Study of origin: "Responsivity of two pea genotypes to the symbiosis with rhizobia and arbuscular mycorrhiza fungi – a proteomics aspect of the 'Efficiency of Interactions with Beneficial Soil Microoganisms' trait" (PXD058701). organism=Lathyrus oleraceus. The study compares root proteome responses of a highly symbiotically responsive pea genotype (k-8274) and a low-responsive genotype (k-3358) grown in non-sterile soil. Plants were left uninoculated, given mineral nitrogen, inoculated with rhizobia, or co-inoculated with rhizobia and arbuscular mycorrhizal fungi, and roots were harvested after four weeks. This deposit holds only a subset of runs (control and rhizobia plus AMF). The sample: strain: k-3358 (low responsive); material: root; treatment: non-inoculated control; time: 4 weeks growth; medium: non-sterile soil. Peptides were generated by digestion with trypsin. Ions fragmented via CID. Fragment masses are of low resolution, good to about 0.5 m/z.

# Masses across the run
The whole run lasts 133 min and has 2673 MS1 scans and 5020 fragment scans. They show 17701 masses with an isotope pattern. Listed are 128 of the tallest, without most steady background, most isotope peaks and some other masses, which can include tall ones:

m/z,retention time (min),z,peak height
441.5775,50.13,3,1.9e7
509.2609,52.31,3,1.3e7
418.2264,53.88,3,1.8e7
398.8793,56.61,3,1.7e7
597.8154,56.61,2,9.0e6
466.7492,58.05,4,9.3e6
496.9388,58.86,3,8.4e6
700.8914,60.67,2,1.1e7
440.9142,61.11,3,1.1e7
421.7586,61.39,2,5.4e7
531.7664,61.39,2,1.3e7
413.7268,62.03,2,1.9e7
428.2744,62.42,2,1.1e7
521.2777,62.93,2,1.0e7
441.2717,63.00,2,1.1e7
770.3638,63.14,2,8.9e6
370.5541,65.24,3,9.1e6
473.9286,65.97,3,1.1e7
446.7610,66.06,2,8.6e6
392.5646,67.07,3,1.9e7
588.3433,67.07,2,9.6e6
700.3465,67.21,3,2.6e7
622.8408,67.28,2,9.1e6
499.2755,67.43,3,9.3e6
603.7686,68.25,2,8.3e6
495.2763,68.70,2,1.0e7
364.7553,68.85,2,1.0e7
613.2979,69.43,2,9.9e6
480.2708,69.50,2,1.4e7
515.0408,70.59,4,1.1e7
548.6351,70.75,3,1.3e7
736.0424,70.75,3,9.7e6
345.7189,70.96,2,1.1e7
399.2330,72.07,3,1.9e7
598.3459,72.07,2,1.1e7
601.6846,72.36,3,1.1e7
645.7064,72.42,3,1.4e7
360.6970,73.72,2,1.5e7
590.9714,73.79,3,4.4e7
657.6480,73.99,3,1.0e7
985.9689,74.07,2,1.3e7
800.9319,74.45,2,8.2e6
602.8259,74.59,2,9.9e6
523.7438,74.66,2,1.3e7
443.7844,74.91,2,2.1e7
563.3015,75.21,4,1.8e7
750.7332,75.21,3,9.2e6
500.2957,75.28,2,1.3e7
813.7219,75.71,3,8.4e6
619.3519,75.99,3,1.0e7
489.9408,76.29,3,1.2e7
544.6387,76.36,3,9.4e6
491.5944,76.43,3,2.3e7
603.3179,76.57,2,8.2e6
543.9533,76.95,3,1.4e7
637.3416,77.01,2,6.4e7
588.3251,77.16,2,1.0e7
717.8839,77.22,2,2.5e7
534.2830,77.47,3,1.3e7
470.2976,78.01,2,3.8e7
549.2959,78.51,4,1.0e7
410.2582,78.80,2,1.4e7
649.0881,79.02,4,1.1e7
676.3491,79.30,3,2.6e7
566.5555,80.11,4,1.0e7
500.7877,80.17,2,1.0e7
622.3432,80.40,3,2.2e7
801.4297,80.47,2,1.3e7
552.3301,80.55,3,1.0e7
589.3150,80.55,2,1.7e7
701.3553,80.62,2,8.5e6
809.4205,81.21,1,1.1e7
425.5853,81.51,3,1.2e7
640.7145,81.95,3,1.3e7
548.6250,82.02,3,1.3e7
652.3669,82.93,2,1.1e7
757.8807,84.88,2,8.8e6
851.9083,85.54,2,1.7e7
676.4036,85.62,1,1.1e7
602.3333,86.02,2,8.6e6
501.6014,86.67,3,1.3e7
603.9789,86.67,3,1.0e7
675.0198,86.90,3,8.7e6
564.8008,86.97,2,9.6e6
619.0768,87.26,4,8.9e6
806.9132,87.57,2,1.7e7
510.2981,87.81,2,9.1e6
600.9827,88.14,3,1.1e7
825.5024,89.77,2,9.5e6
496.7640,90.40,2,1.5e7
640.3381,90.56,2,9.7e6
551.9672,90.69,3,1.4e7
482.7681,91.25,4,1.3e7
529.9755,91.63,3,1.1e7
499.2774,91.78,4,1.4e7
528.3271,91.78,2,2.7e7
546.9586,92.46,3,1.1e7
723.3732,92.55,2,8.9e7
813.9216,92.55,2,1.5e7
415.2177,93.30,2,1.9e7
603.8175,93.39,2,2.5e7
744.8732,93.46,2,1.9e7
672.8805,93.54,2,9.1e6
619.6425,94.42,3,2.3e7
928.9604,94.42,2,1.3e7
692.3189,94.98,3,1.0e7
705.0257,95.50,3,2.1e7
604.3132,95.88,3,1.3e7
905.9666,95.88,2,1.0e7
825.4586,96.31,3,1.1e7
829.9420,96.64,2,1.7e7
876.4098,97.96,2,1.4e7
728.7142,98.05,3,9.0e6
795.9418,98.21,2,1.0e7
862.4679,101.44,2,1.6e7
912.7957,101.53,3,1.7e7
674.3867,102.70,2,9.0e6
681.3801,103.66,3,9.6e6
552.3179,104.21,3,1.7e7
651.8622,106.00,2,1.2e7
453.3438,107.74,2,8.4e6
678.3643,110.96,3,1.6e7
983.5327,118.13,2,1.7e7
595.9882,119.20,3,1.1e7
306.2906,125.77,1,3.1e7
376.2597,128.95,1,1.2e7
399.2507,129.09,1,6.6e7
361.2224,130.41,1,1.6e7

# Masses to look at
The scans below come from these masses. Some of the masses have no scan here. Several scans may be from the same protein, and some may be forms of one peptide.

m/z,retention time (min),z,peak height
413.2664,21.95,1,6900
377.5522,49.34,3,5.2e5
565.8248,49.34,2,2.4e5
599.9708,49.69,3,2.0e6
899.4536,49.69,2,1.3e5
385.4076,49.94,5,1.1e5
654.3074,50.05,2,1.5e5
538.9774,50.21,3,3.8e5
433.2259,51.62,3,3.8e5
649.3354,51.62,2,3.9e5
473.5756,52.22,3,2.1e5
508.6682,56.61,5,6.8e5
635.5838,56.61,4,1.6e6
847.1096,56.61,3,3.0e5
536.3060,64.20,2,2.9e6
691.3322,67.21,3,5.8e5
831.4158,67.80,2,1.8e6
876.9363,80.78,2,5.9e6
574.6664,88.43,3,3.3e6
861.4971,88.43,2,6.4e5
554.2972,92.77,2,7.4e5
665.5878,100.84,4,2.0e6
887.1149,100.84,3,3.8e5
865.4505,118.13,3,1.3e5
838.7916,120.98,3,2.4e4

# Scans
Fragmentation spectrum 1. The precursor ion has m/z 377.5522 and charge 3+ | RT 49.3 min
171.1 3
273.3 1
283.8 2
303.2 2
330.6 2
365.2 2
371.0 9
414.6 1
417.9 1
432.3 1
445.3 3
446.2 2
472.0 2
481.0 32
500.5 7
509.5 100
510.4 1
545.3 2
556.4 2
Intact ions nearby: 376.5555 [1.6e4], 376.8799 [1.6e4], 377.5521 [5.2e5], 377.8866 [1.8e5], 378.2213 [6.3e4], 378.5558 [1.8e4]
Fragment assignments: 171.1 -> b2, 303.2 -> y3, 330.6 -> y6 2+, 445.3 -> y8 2+, 481.0 -> y9 2+, 500.5 -> y10-H2O 2+, 509.5 -> y10 2+
Peptide: IGATKDLEGVK (99%)
Source protein: pectinesterase (KIW84_045635, A0A9D5AXF5)

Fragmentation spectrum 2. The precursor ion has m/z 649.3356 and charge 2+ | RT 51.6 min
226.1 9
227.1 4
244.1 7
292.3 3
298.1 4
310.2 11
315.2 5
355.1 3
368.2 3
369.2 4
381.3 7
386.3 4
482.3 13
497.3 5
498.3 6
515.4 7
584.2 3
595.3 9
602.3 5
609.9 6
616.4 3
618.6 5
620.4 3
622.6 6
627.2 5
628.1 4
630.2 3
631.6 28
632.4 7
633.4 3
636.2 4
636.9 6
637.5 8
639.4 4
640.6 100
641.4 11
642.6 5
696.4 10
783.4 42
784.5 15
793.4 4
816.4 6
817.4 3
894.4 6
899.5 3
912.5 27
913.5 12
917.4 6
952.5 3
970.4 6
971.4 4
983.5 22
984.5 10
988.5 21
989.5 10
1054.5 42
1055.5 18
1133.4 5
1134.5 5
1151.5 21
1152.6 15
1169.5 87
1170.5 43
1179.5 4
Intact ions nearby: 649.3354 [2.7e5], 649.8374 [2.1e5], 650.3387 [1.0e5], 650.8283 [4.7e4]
Fragment assignments: 226.1 -> b2-H2O, 244.1 -> b2, 292.3 -> y2-H2O, 298.1 -> b3-NH3, 310.2 -> y2, 315.2 -> b3, 368.2 -> b4-H2O, 369.2 -> b4-NH3, 381.3 -> y3, 386.3 -> b4, 482.3 -> y4, 497.3 -> b5-H2O, 498.3 -> b5-NH3, 584.2 -> b6-H2O, 595.3 -> y5, 602.3 -> b6, 640.6 -> precursor-H2O 2+, 696.4 -> y6, 783.4 -> y7, 784.5 -> y7 13C, 816.4 -> b8, 817.4 -> b8 13C, 894.4 -> y8-H2O, 899.5 -> b9-H2O, 912.5 -> y8, 913.5 -> y8 13C, 917.4 -> b9, 970.4 -> b10-H2O, 983.5 -> y9, 984.5 -> y9 13C, 988.5 -> b10, 989.5 -> b10 13C, 1054.5 -> y10, 1055.5 -> y10 13C, 1151.5 -> b11, 1169.5 -> y11, 1170.5 -> y11 13C
Peptide: KDAAESTLTAYK (99%)
Source protein: 14-3-3 domain-containing protein (KIW84_022222, A0A9D5B9N7)

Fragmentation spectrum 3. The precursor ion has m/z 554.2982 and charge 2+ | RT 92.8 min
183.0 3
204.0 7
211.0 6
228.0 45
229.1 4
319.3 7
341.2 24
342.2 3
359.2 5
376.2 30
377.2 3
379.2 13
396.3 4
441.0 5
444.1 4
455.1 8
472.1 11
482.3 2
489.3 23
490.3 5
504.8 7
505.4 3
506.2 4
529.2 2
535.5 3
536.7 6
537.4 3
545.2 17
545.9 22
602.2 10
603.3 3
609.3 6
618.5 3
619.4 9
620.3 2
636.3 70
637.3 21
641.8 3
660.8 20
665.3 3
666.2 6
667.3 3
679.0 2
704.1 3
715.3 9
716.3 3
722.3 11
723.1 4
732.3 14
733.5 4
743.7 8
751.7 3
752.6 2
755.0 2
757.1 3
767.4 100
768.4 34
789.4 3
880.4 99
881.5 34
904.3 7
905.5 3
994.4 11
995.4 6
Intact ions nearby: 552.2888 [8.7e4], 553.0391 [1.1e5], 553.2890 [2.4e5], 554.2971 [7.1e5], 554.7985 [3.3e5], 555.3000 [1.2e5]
Fragment assignments: 204.0 -> y2, 211.0 -> b2-NH3, 228.0 -> b2, 341.2 -> b3, 359.2 -> y4-NH3, 376.2 -> y4, 377.2 -> y4 13C, 444.1 -> a4, 472.1 -> b4, 489.3 -> y5, 490.3 -> y5 13C, 545.2 -> precursor-H2O 2+, 602.2 -> b5-NH3, 603.3 -> b5-NH3 13C, 619.4 -> b5, 620.3 -> b5 13C, 636.3 -> y6, 637.3 -> y6 13C, 715.3 -> b6-NH3, 716.3 -> b6-NH3 13C, 732.3 -> b6, 733.5 -> b6 13C, 767.4 -> y7, 768.4 -> y7 13C, 789.4 -> b7, 880.4 -> y8, 881.5 -> y8 13C, 994.4 -> y9, 995.4 -> y9 13C
Peptide: INIMFLGDGK (99%)
Source protein: pectinesterase (KIW84_045635, A0A9D5AXF5)

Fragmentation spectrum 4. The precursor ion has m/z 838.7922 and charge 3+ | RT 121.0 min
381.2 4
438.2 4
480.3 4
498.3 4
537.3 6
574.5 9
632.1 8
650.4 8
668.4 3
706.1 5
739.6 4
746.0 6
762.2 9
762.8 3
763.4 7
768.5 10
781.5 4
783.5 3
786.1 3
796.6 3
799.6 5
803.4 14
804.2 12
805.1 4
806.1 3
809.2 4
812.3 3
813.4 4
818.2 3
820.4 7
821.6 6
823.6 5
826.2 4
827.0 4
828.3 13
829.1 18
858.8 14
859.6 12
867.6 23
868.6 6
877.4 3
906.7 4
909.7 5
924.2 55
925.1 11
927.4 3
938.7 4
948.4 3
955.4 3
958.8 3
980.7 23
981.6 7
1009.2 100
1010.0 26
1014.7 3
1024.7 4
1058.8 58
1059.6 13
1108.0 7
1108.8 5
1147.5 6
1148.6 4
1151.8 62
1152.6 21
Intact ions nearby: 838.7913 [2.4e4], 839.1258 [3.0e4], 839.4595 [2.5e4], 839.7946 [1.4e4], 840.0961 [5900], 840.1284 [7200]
Fragment assignments: 480.3 -> b5-H2O, 498.3 -> b5, 574.5 -> y10 2+, 632.1 -> y11 2+, 650.4 -> b7-H2O, 668.4 -> b7, 746.0 -> y13 2+, 768.5 -> y21 3+, 781.5 -> b8, 803.4 -> y14 2+ or y7-NH3, 820.4 -> y7, 867.6 -> y15 2+, 909.7 -> b9, 924.2 -> y16 2+, 980.7 -> y17 2+, 1009.2 -> y18 2+, 1024.7 -> b10, 1058.8 -> y19 2+, 1147.5 -> y10, 1148.6 -> y10 13C, 1151.8 -> y21 2+
Peptide: VLSVVGLLQDEVDPMVSVMKVEK (99%)
Source protein: 26S proteasome regulatory subunit 4 A (KIW84_031837, A0A9D5AVR9)

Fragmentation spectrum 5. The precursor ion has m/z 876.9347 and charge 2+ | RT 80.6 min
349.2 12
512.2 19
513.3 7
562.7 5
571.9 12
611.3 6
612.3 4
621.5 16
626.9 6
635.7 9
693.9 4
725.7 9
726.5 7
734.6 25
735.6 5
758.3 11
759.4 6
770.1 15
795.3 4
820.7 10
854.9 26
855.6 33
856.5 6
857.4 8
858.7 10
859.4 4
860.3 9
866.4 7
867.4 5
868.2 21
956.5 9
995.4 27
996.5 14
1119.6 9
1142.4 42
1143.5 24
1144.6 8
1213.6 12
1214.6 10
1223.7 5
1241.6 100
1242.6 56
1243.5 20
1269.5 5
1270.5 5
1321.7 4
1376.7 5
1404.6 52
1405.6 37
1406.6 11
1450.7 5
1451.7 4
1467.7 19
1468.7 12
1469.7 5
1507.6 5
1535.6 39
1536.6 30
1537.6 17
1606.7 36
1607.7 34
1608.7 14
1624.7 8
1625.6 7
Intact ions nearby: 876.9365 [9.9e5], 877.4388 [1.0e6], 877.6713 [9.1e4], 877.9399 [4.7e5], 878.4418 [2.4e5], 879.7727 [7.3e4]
Fragment assignments: 349.2 -> y3, 512.2 -> y4, 513.3 -> y4 13C, 571.9 -> b10 2+, 611.3 -> y5, 621.5 -> b11 2+, 635.7 -> y10 2+, 734.6 -> y12 2+, 758.3 -> y6, 759.4 -> y6 13C, 770.1 -> y13 2+, 866.4 -> b8, 868.2 -> precursor-H2O 2+, 995.4 -> b9, 996.5 -> b9 13C, 1142.4 -> b10, 1143.5 -> b10 13C, 1213.6 -> a11, 1241.6 -> b11, 1242.6 -> b11 13C, 1269.5 -> y10, 1270.5 -> y10 13C, 1376.7 -> a12, 1404.6 -> b12, 1405.6 -> b12 13C, 1450.7 -> y12-NH3, 1451.7 -> y12-NH3 13C, 1467.7 -> y12, 1468.7 -> y12 13C, 1507.6 -> a13, 1535.6 -> b13, 1536.6 -> b13 13C, 1606.7 -> b14, 1607.7 -> b14 13C
Peptide: [Acetyl]-ATAPTPREEFVYMAK (99%)
Source protein: 14-3-3 domain-containing protein (KIW84_022222, A0A9D5B9N7)

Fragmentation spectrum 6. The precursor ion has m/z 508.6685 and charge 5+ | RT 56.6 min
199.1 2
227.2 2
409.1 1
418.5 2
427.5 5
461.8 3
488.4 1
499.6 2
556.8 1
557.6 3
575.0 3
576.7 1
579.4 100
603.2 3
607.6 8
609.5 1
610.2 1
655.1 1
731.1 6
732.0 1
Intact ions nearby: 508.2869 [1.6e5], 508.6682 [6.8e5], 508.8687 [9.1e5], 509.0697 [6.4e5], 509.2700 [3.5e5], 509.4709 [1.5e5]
Fragment assignments: 199.1 -> a2, 427.5 -> y7 2+, 579.4 -> b10 2+
Peptide: IISSIEQKEESRGNDEHVTVIR (60%); or anything else (40%)
Source protein: 14-3-3 domain-containing protein (KIW84_022222, A0A9D5B9N7), if the peptide is right

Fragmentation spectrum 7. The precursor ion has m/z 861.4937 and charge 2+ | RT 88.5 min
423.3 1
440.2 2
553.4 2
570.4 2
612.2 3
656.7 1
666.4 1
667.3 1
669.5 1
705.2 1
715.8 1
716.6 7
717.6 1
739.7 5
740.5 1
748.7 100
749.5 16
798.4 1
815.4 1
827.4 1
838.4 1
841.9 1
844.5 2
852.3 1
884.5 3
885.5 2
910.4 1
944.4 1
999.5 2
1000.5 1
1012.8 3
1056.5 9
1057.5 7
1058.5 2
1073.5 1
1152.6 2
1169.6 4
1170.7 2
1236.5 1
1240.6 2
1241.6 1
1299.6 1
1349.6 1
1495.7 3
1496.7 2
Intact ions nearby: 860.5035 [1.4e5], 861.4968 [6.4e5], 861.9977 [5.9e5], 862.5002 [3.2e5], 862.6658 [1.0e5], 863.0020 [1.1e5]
Fragment assignments: 553.4 -> b6, 748.7 -> y14 2+, 884.5 -> y7, 885.5 -> y7 13C, 999.5 -> y8, 1000.5 -> y8 13C, 1056.5 -> y9, 1057.5 -> y9 13C, 1169.6 -> y10, 1170.7 -> y10 13C, 1240.6 -> y11, 1241.6 -> y11 13C, 1495.7 -> y14, 1496.7 -> y14 13C
Peptide: LIPSAALGDSKVFYLK (99%)
Source protein: 14-3-3 domain-containing protein (KIW84_022222, A0A9D5B9N7)

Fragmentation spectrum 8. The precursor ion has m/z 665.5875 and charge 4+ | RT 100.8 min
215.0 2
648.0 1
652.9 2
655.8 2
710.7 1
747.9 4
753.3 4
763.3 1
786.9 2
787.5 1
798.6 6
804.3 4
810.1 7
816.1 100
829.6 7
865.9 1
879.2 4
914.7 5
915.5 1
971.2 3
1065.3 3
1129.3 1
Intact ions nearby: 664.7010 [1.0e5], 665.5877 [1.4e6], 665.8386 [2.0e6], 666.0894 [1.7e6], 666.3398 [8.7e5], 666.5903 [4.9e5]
Fragment assignments: 747.9 -> y13 2+, 753.3 -> y20 3+, 816.1 -> y22 3+, 829.6 -> y14 2+, 879.2 -> y15 2+, 914.7 -> y16 2+, 971.2 -> y17 2+, 1065.3 -> y19 2+
Peptide: TISTQGMLAVYNALSEDGKKEFEK (90%)
Source protein: Ketol-acid reductoisomerase, chloroplastic (PGAAIR, O82043)

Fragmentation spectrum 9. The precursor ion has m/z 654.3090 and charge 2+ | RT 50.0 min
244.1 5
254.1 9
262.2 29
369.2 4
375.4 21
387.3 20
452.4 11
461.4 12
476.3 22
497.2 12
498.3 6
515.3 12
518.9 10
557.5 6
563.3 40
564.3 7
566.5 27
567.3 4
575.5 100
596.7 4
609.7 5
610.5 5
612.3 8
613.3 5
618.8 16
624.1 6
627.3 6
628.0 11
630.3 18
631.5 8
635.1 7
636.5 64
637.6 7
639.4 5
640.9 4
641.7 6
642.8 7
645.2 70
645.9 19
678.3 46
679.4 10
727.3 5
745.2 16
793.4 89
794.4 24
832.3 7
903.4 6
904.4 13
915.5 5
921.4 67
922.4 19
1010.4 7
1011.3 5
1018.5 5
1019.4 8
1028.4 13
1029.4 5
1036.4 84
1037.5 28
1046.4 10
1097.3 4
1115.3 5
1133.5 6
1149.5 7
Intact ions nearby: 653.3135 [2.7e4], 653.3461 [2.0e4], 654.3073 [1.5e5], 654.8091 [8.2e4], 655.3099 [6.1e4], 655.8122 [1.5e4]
Fragment assignments: 254.1 -> b3-H2O, 262.2 -> y2, 369.2 -> b4-H2O, 375.4 -> y3, 387.3 -> b4, 452.4 -> y8-H2O 2+, 461.4 -> y8 2+, 476.3 -> y4, 497.2 -> b5-H2O, 515.3 -> b5, 518.9 -> y9 2+, 563.3 -> y5, 564.3 -> y5 13C, 575.5 -> y10 2+, 612.3 -> b6-H2O, 618.8 -> y11 2+, 630.3 -> b6, 631.5 -> b6 13C, 645.2 -> precursor-H2O 2+, 678.3 -> y6, 679.4 -> y6 13C, 727.3 -> b7-H2O, 745.2 -> b7, 793.4 -> y7, 794.4 -> y7 13C, 832.3 -> b8, 903.4 -> y8-H2O, 904.4 -> y8-NH3, 915.5 -> b9-H2O, 921.4 -> y8, 922.4 -> y8 13C, 1019.4 -> y9-NH3, 1028.4 -> b10-H2O, 1036.4 -> y9, 1037.5 -> y9 13C, 1046.4 -> b10, 1133.5 -> b11, 1149.5 -> y10
Peptide: ASLDQDDSTLSR (99%)
Source protein: ER membrane protein complex subunit 4 (KIW84_060696, A0A9D5A1A3)

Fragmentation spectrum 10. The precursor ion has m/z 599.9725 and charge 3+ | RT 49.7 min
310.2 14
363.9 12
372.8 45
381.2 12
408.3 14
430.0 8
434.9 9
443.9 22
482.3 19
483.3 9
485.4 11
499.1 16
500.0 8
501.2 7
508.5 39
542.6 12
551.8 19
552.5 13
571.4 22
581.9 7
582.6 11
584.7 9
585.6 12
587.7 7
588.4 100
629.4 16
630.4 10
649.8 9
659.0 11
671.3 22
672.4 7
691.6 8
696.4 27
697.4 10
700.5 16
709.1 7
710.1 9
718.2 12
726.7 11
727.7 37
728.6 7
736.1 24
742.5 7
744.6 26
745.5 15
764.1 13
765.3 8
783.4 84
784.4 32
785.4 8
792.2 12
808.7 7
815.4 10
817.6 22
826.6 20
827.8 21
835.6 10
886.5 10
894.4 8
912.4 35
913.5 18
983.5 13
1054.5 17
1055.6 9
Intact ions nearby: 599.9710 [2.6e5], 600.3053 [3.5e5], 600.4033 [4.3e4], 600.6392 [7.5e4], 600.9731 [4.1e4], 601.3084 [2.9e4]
Relative to scan 2, the neutral mass is about 500.24 Da heavier. Recurring here: that scan's y2, y3, y4, y6, y7, y8, y9 and y10. Shifted by that mass: that scan's b3 to 815.4 (b8 here), b4 to 886.5 (b9 here).
Fragment assignments: 310.2 -> y2, 372.8 -> b7 2+, 381.2 -> y3, 408.3 -> b8 2+, 443.9 -> b9 2+, 482.3 -> y4, 483.3 -> y4 13C, 501.2 -> b5, 508.5 -> b10 2+, 551.8 -> b11 2+, 585.6 -> y11 2+, 629.4 -> b6, 649.8 -> y12 2+ or b13-H2O 2+, 659.0 -> b13 2+, 696.4 -> y6, 697.4 -> y6 13C, 700.5 -> b14-H2O 2+, 727.7 -> y13 2+, 783.4 -> y7, 784.4 -> y7 13C, 792.2 -> y14 2+, 815.4 -> b8, 826.6 -> b16 2+, 827.8 -> y15 2+, 886.5 -> b9, 912.4 -> y8, 913.5 -> y8 13C, 983.5 -> y9, 1054.5 -> y10, 1055.6 -> y10 13C
Peptide: SGAERKDAAESTLTAYK (99%)
Source protein: 14-3-3 domain-containing protein (KIW84_022222, A0A9D5B9N7)

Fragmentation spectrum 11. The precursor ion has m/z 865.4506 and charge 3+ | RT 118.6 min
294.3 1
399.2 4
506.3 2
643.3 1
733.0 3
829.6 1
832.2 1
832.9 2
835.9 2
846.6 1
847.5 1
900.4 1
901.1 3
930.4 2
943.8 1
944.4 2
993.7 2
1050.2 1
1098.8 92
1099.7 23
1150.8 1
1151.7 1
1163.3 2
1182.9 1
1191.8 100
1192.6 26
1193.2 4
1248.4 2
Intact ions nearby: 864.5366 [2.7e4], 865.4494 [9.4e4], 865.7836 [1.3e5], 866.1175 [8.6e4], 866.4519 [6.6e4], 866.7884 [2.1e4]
Fragment assignments: 399.2 -> b4, 733.0 -> y19 3+, 993.7 -> y17 2+, 1098.8 -> y19 2+, 1163.3 -> y20 2+, 1191.8 -> y21 2+
Peptide: VIGEPIVSGLALDDSWLWHPDFK (99%)
Source protein: dihydropyrimidinase (KIW84_020590, A0A9D4Y5X2)

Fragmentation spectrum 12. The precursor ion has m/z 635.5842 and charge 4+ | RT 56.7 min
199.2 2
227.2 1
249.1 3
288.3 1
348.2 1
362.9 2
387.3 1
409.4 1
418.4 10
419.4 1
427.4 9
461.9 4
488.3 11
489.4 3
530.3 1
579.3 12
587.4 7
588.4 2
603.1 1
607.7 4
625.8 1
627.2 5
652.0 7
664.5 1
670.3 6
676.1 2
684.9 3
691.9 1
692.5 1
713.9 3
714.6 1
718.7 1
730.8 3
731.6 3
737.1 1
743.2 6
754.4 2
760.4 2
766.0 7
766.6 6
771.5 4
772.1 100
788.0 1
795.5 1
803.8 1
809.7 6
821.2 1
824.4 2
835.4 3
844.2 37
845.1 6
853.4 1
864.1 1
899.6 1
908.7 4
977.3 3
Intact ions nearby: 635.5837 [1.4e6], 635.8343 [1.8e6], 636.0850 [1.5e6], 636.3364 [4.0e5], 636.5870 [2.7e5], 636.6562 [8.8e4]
Fragment assignments: 418.4 -> y7-H2O 2+, 427.4 -> y7 2+, 488.3 -> y4, 489.4 -> y4 13C, 579.3 -> b10 2+, 587.4 -> y5, 588.4 -> y5 13C, 713.9 -> y18 3+, 771.5 -> b7, 772.1 -> y20 3+, 844.2 -> b15 2+, 908.7 -> b16 2+, 977.3 -> b17 2+
Peptide: IISSIEQKEESRGNDEHVTVIR (99%)
Source protein: 14-3-3 domain-containing protein (KIW84_022222, A0A9D5B9N7)

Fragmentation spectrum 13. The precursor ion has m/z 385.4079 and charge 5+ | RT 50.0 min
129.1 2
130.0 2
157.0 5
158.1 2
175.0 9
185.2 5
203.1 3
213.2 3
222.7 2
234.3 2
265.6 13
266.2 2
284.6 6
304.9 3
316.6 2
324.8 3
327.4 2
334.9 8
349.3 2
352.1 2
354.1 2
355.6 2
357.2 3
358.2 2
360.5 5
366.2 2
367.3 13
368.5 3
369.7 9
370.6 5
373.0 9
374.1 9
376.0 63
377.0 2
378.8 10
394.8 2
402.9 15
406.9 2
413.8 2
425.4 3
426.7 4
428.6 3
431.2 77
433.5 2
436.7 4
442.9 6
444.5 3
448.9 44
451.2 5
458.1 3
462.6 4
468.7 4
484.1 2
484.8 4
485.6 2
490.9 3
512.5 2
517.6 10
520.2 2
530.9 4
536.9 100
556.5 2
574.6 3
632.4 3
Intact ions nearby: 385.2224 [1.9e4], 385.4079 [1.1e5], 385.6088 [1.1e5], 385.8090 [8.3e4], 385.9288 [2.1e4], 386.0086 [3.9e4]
Fragment assignments: -
Peptide: unassigned

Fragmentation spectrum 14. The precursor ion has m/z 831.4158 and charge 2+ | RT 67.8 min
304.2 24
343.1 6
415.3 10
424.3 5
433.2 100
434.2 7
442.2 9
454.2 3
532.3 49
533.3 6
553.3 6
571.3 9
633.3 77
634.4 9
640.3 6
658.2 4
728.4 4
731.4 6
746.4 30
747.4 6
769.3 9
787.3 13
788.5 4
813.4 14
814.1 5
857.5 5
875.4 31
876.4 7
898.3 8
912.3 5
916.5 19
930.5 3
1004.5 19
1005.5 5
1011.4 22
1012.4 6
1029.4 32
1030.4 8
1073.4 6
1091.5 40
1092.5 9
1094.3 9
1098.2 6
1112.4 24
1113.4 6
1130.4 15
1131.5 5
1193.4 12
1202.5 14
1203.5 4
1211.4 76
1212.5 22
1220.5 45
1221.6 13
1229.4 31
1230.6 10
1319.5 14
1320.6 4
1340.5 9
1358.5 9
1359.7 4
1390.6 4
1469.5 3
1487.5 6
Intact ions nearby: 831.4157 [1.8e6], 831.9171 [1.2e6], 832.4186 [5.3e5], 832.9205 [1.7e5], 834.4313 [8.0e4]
Fragment assignments: 304.2 -> y2, 343.1 -> b4, 415.3 -> y3-H2O, 424.3 -> b5-H2O, 433.2 -> y3, 434.2 -> y3 13C, 442.2 -> b5, 532.3 -> y4, 533.3 -> y4 13C, 553.3 -> b6-H2O, 571.3 -> b6, 633.3 -> y5, 634.4 -> y5 13C, 640.3 -> b7-H2O, 658.2 -> b7, 728.4 -> y6-H2O, 731.4 -> y13 2+, 746.4 -> y6, 747.4 -> y6 13C, 769.3 -> b8-H2O, 787.3 -> b8, 788.5 -> b8 13C, 857.5 -> y7-H2O, 875.4 -> y7, 876.4 -> y7 13C, 898.3 -> b9-H2O, 916.5 -> b9, 1004.5 -> y8, 1005.5 -> y8 13C, 1029.4 -> b10, 1030.4 -> b10 13C, 1073.4 -> y9-H2O, 1091.5 -> y9, 1092.5 -> y9 13C, 1130.4 -> b11, 1131.5 -> b11 13C, 1202.5 -> y10-H2O, 1220.5 -> y10, 1221.6 -> y10 13C, 1229.4 -> b12, 1230.6 -> b12 13C, 1319.5 -> y11, 1320.6 -> y11 13C, 1358.5 -> b13, 1359.7 -> b13 13C, 1390.6 -> y12
Peptide: VTAAVESEELTVEER (99%)
Source protein: 14-3-3 domain-containing protein (KIW84_022222, A0A9D5B9N7)

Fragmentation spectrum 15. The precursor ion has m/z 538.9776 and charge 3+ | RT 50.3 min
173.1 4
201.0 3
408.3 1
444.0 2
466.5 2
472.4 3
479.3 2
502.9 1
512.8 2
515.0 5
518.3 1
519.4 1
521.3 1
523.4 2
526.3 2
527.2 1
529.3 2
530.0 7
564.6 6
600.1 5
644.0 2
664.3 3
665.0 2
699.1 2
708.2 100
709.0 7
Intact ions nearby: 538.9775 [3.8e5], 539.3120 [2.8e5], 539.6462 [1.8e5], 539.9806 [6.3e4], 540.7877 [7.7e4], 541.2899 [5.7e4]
Fragment assignments: 173.1 -> a2, 201.0 -> b2, 472.4 -> y14 3+, 515.0 -> y10 2+, 564.6 -> y11 2+, 600.1 -> y12 2+, 664.3 -> y13 2+, 699.1 -> y14-H2O 2+, 708.2 -> y14 2+
Peptide: TVSEAVAAAPLKSSKR (99%)
Source protein: pectinesterase (KIW84_045635, A0A9D5AXF5)

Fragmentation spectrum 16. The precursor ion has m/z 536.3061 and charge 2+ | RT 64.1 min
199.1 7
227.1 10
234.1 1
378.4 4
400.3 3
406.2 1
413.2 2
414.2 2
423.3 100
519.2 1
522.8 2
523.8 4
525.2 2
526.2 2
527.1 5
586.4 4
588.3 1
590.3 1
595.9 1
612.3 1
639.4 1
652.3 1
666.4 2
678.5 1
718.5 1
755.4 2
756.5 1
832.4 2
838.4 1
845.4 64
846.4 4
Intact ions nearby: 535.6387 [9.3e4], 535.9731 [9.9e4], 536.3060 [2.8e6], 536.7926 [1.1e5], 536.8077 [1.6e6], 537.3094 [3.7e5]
Against scan 7, the neutral mass is about 650.38 Da lighter. Shifted by that mass, divided by the ion's charge: scan 7's y7 to 234.1 (y2 here), y14 to 845.4 (y9 here), y14 2+ to 423.3 (y9 2+ here).
Fragment assignments: 199.1 -> a2, 227.1 -> b2, 234.1 -> y2, 423.3 -> y9 2+, 527.1 -> precursor-H2O 2+, 666.4 -> b7, 838.4 -> b9, 845.4 -> y9, 846.4 -> y9 13C
Peptide: LIPSAALGDSK (99%)
Source protein: 14-3-3 domain-containing protein (KIW84_022222, A0A9D5B9N7)

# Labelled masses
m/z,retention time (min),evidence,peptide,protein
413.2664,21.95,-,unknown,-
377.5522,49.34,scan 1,IGATKDLEGVK,pectinesterase (A0A9D5AXF5)
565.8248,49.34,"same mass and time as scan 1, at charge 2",IGATKDLEGVK,pectinesterase (A0A9D5AXF5)
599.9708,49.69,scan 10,SGAERKDAAESTLTAYK,14-3-3 domain-containing protein (A0A9D5B9N7)
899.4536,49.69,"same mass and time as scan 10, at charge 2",SGAERKDAAESTLTAYK,14-3-3 domain-containing protein (A0A9D5B9N7)
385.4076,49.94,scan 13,unknown,-
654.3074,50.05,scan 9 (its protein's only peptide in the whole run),ASLDQDDSTLSR,ER membrane protein complex subunit 4 (A0A9D5A1A3) (rests on one peptide)
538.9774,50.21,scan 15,TVSEAVAAAPLKSSKR,pectinesterase (A0A9D5AXF5)
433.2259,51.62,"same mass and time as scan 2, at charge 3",KDAAESTLTAYK,14-3-3 domain-containing protein (A0A9D5B9N7)
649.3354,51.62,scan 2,KDAAESTLTAYK,14-3-3 domain-containing protein (A0A9D5B9N7)
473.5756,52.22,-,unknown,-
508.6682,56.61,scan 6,IISSIEQKEESRGNDEHVTVIR (uncertain),"14-3-3 domain-containing protein (A0A9D5B9N7), if the peptide is right"
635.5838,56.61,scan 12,IISSIEQKEESRGNDEHVTVIR,14-3-3 domain-containing protein (A0A9D5B9N7)
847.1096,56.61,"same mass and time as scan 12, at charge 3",IISSIEQKEESRGNDEHVTVIR,14-3-3 domain-containing protein (A0A9D5B9N7)
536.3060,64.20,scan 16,LIPSAALGDSK,14-3-3 domain-containing protein (A0A9D5B9N7)
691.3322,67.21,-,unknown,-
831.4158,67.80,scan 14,VTAAVESEELTVEER,14-3-3 domain-containing protein (A0A9D5B9N7)
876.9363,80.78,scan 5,[Acetyl]-ATAPTPREEFVYMAK,14-3-3 domain-containing protein (A0A9D5B9N7)
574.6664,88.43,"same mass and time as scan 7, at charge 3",LIPSAALGDSKVFYLK,14-3-3 domain-containing protein (A0A9D5B9N7)
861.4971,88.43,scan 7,LIPSAALGDSKVFYLK,14-3-3 domain-containing protein (A0A9D5B9N7)
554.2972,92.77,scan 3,INIMFLGDGK,pectinesterase (A0A9D5AXF5)
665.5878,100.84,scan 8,TISTQGMLAVYNALSEDGKKEFEK,PGAAIR
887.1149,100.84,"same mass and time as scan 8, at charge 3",TISTQGMLAVYNALSEDGKKEFEK,PGAAIR
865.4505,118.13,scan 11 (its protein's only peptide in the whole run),VIGEPIVSGLALDDSWLWHPDFK,dihydropyrimidinase (A0A9D4Y5X2) (rests on one peptide)
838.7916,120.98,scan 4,VLSVVGLLQDEVDPMVSVMKVEK,26S proteasome regulatory subunit 4 A (A0A9D5AVR9)

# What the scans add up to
- Scans 1, 3 and 15: 3 peptides of pectinesterase (KIW84_045635, A0A9D5AXF5). These scans cover residues 310-325, 346-355 and 495-505 of its 829 residues.
- Scans 2, 5, 7, 10, 12, 14 and 16: 7 peptides of 14-3-3 domain-containing protein (KIW84_022222, A0A9D5B9N7). These scans cover residues 41-55, 73-87, 107-128, 153-168 and 182-198 of its 300 residues. Scan 6 may belong here too.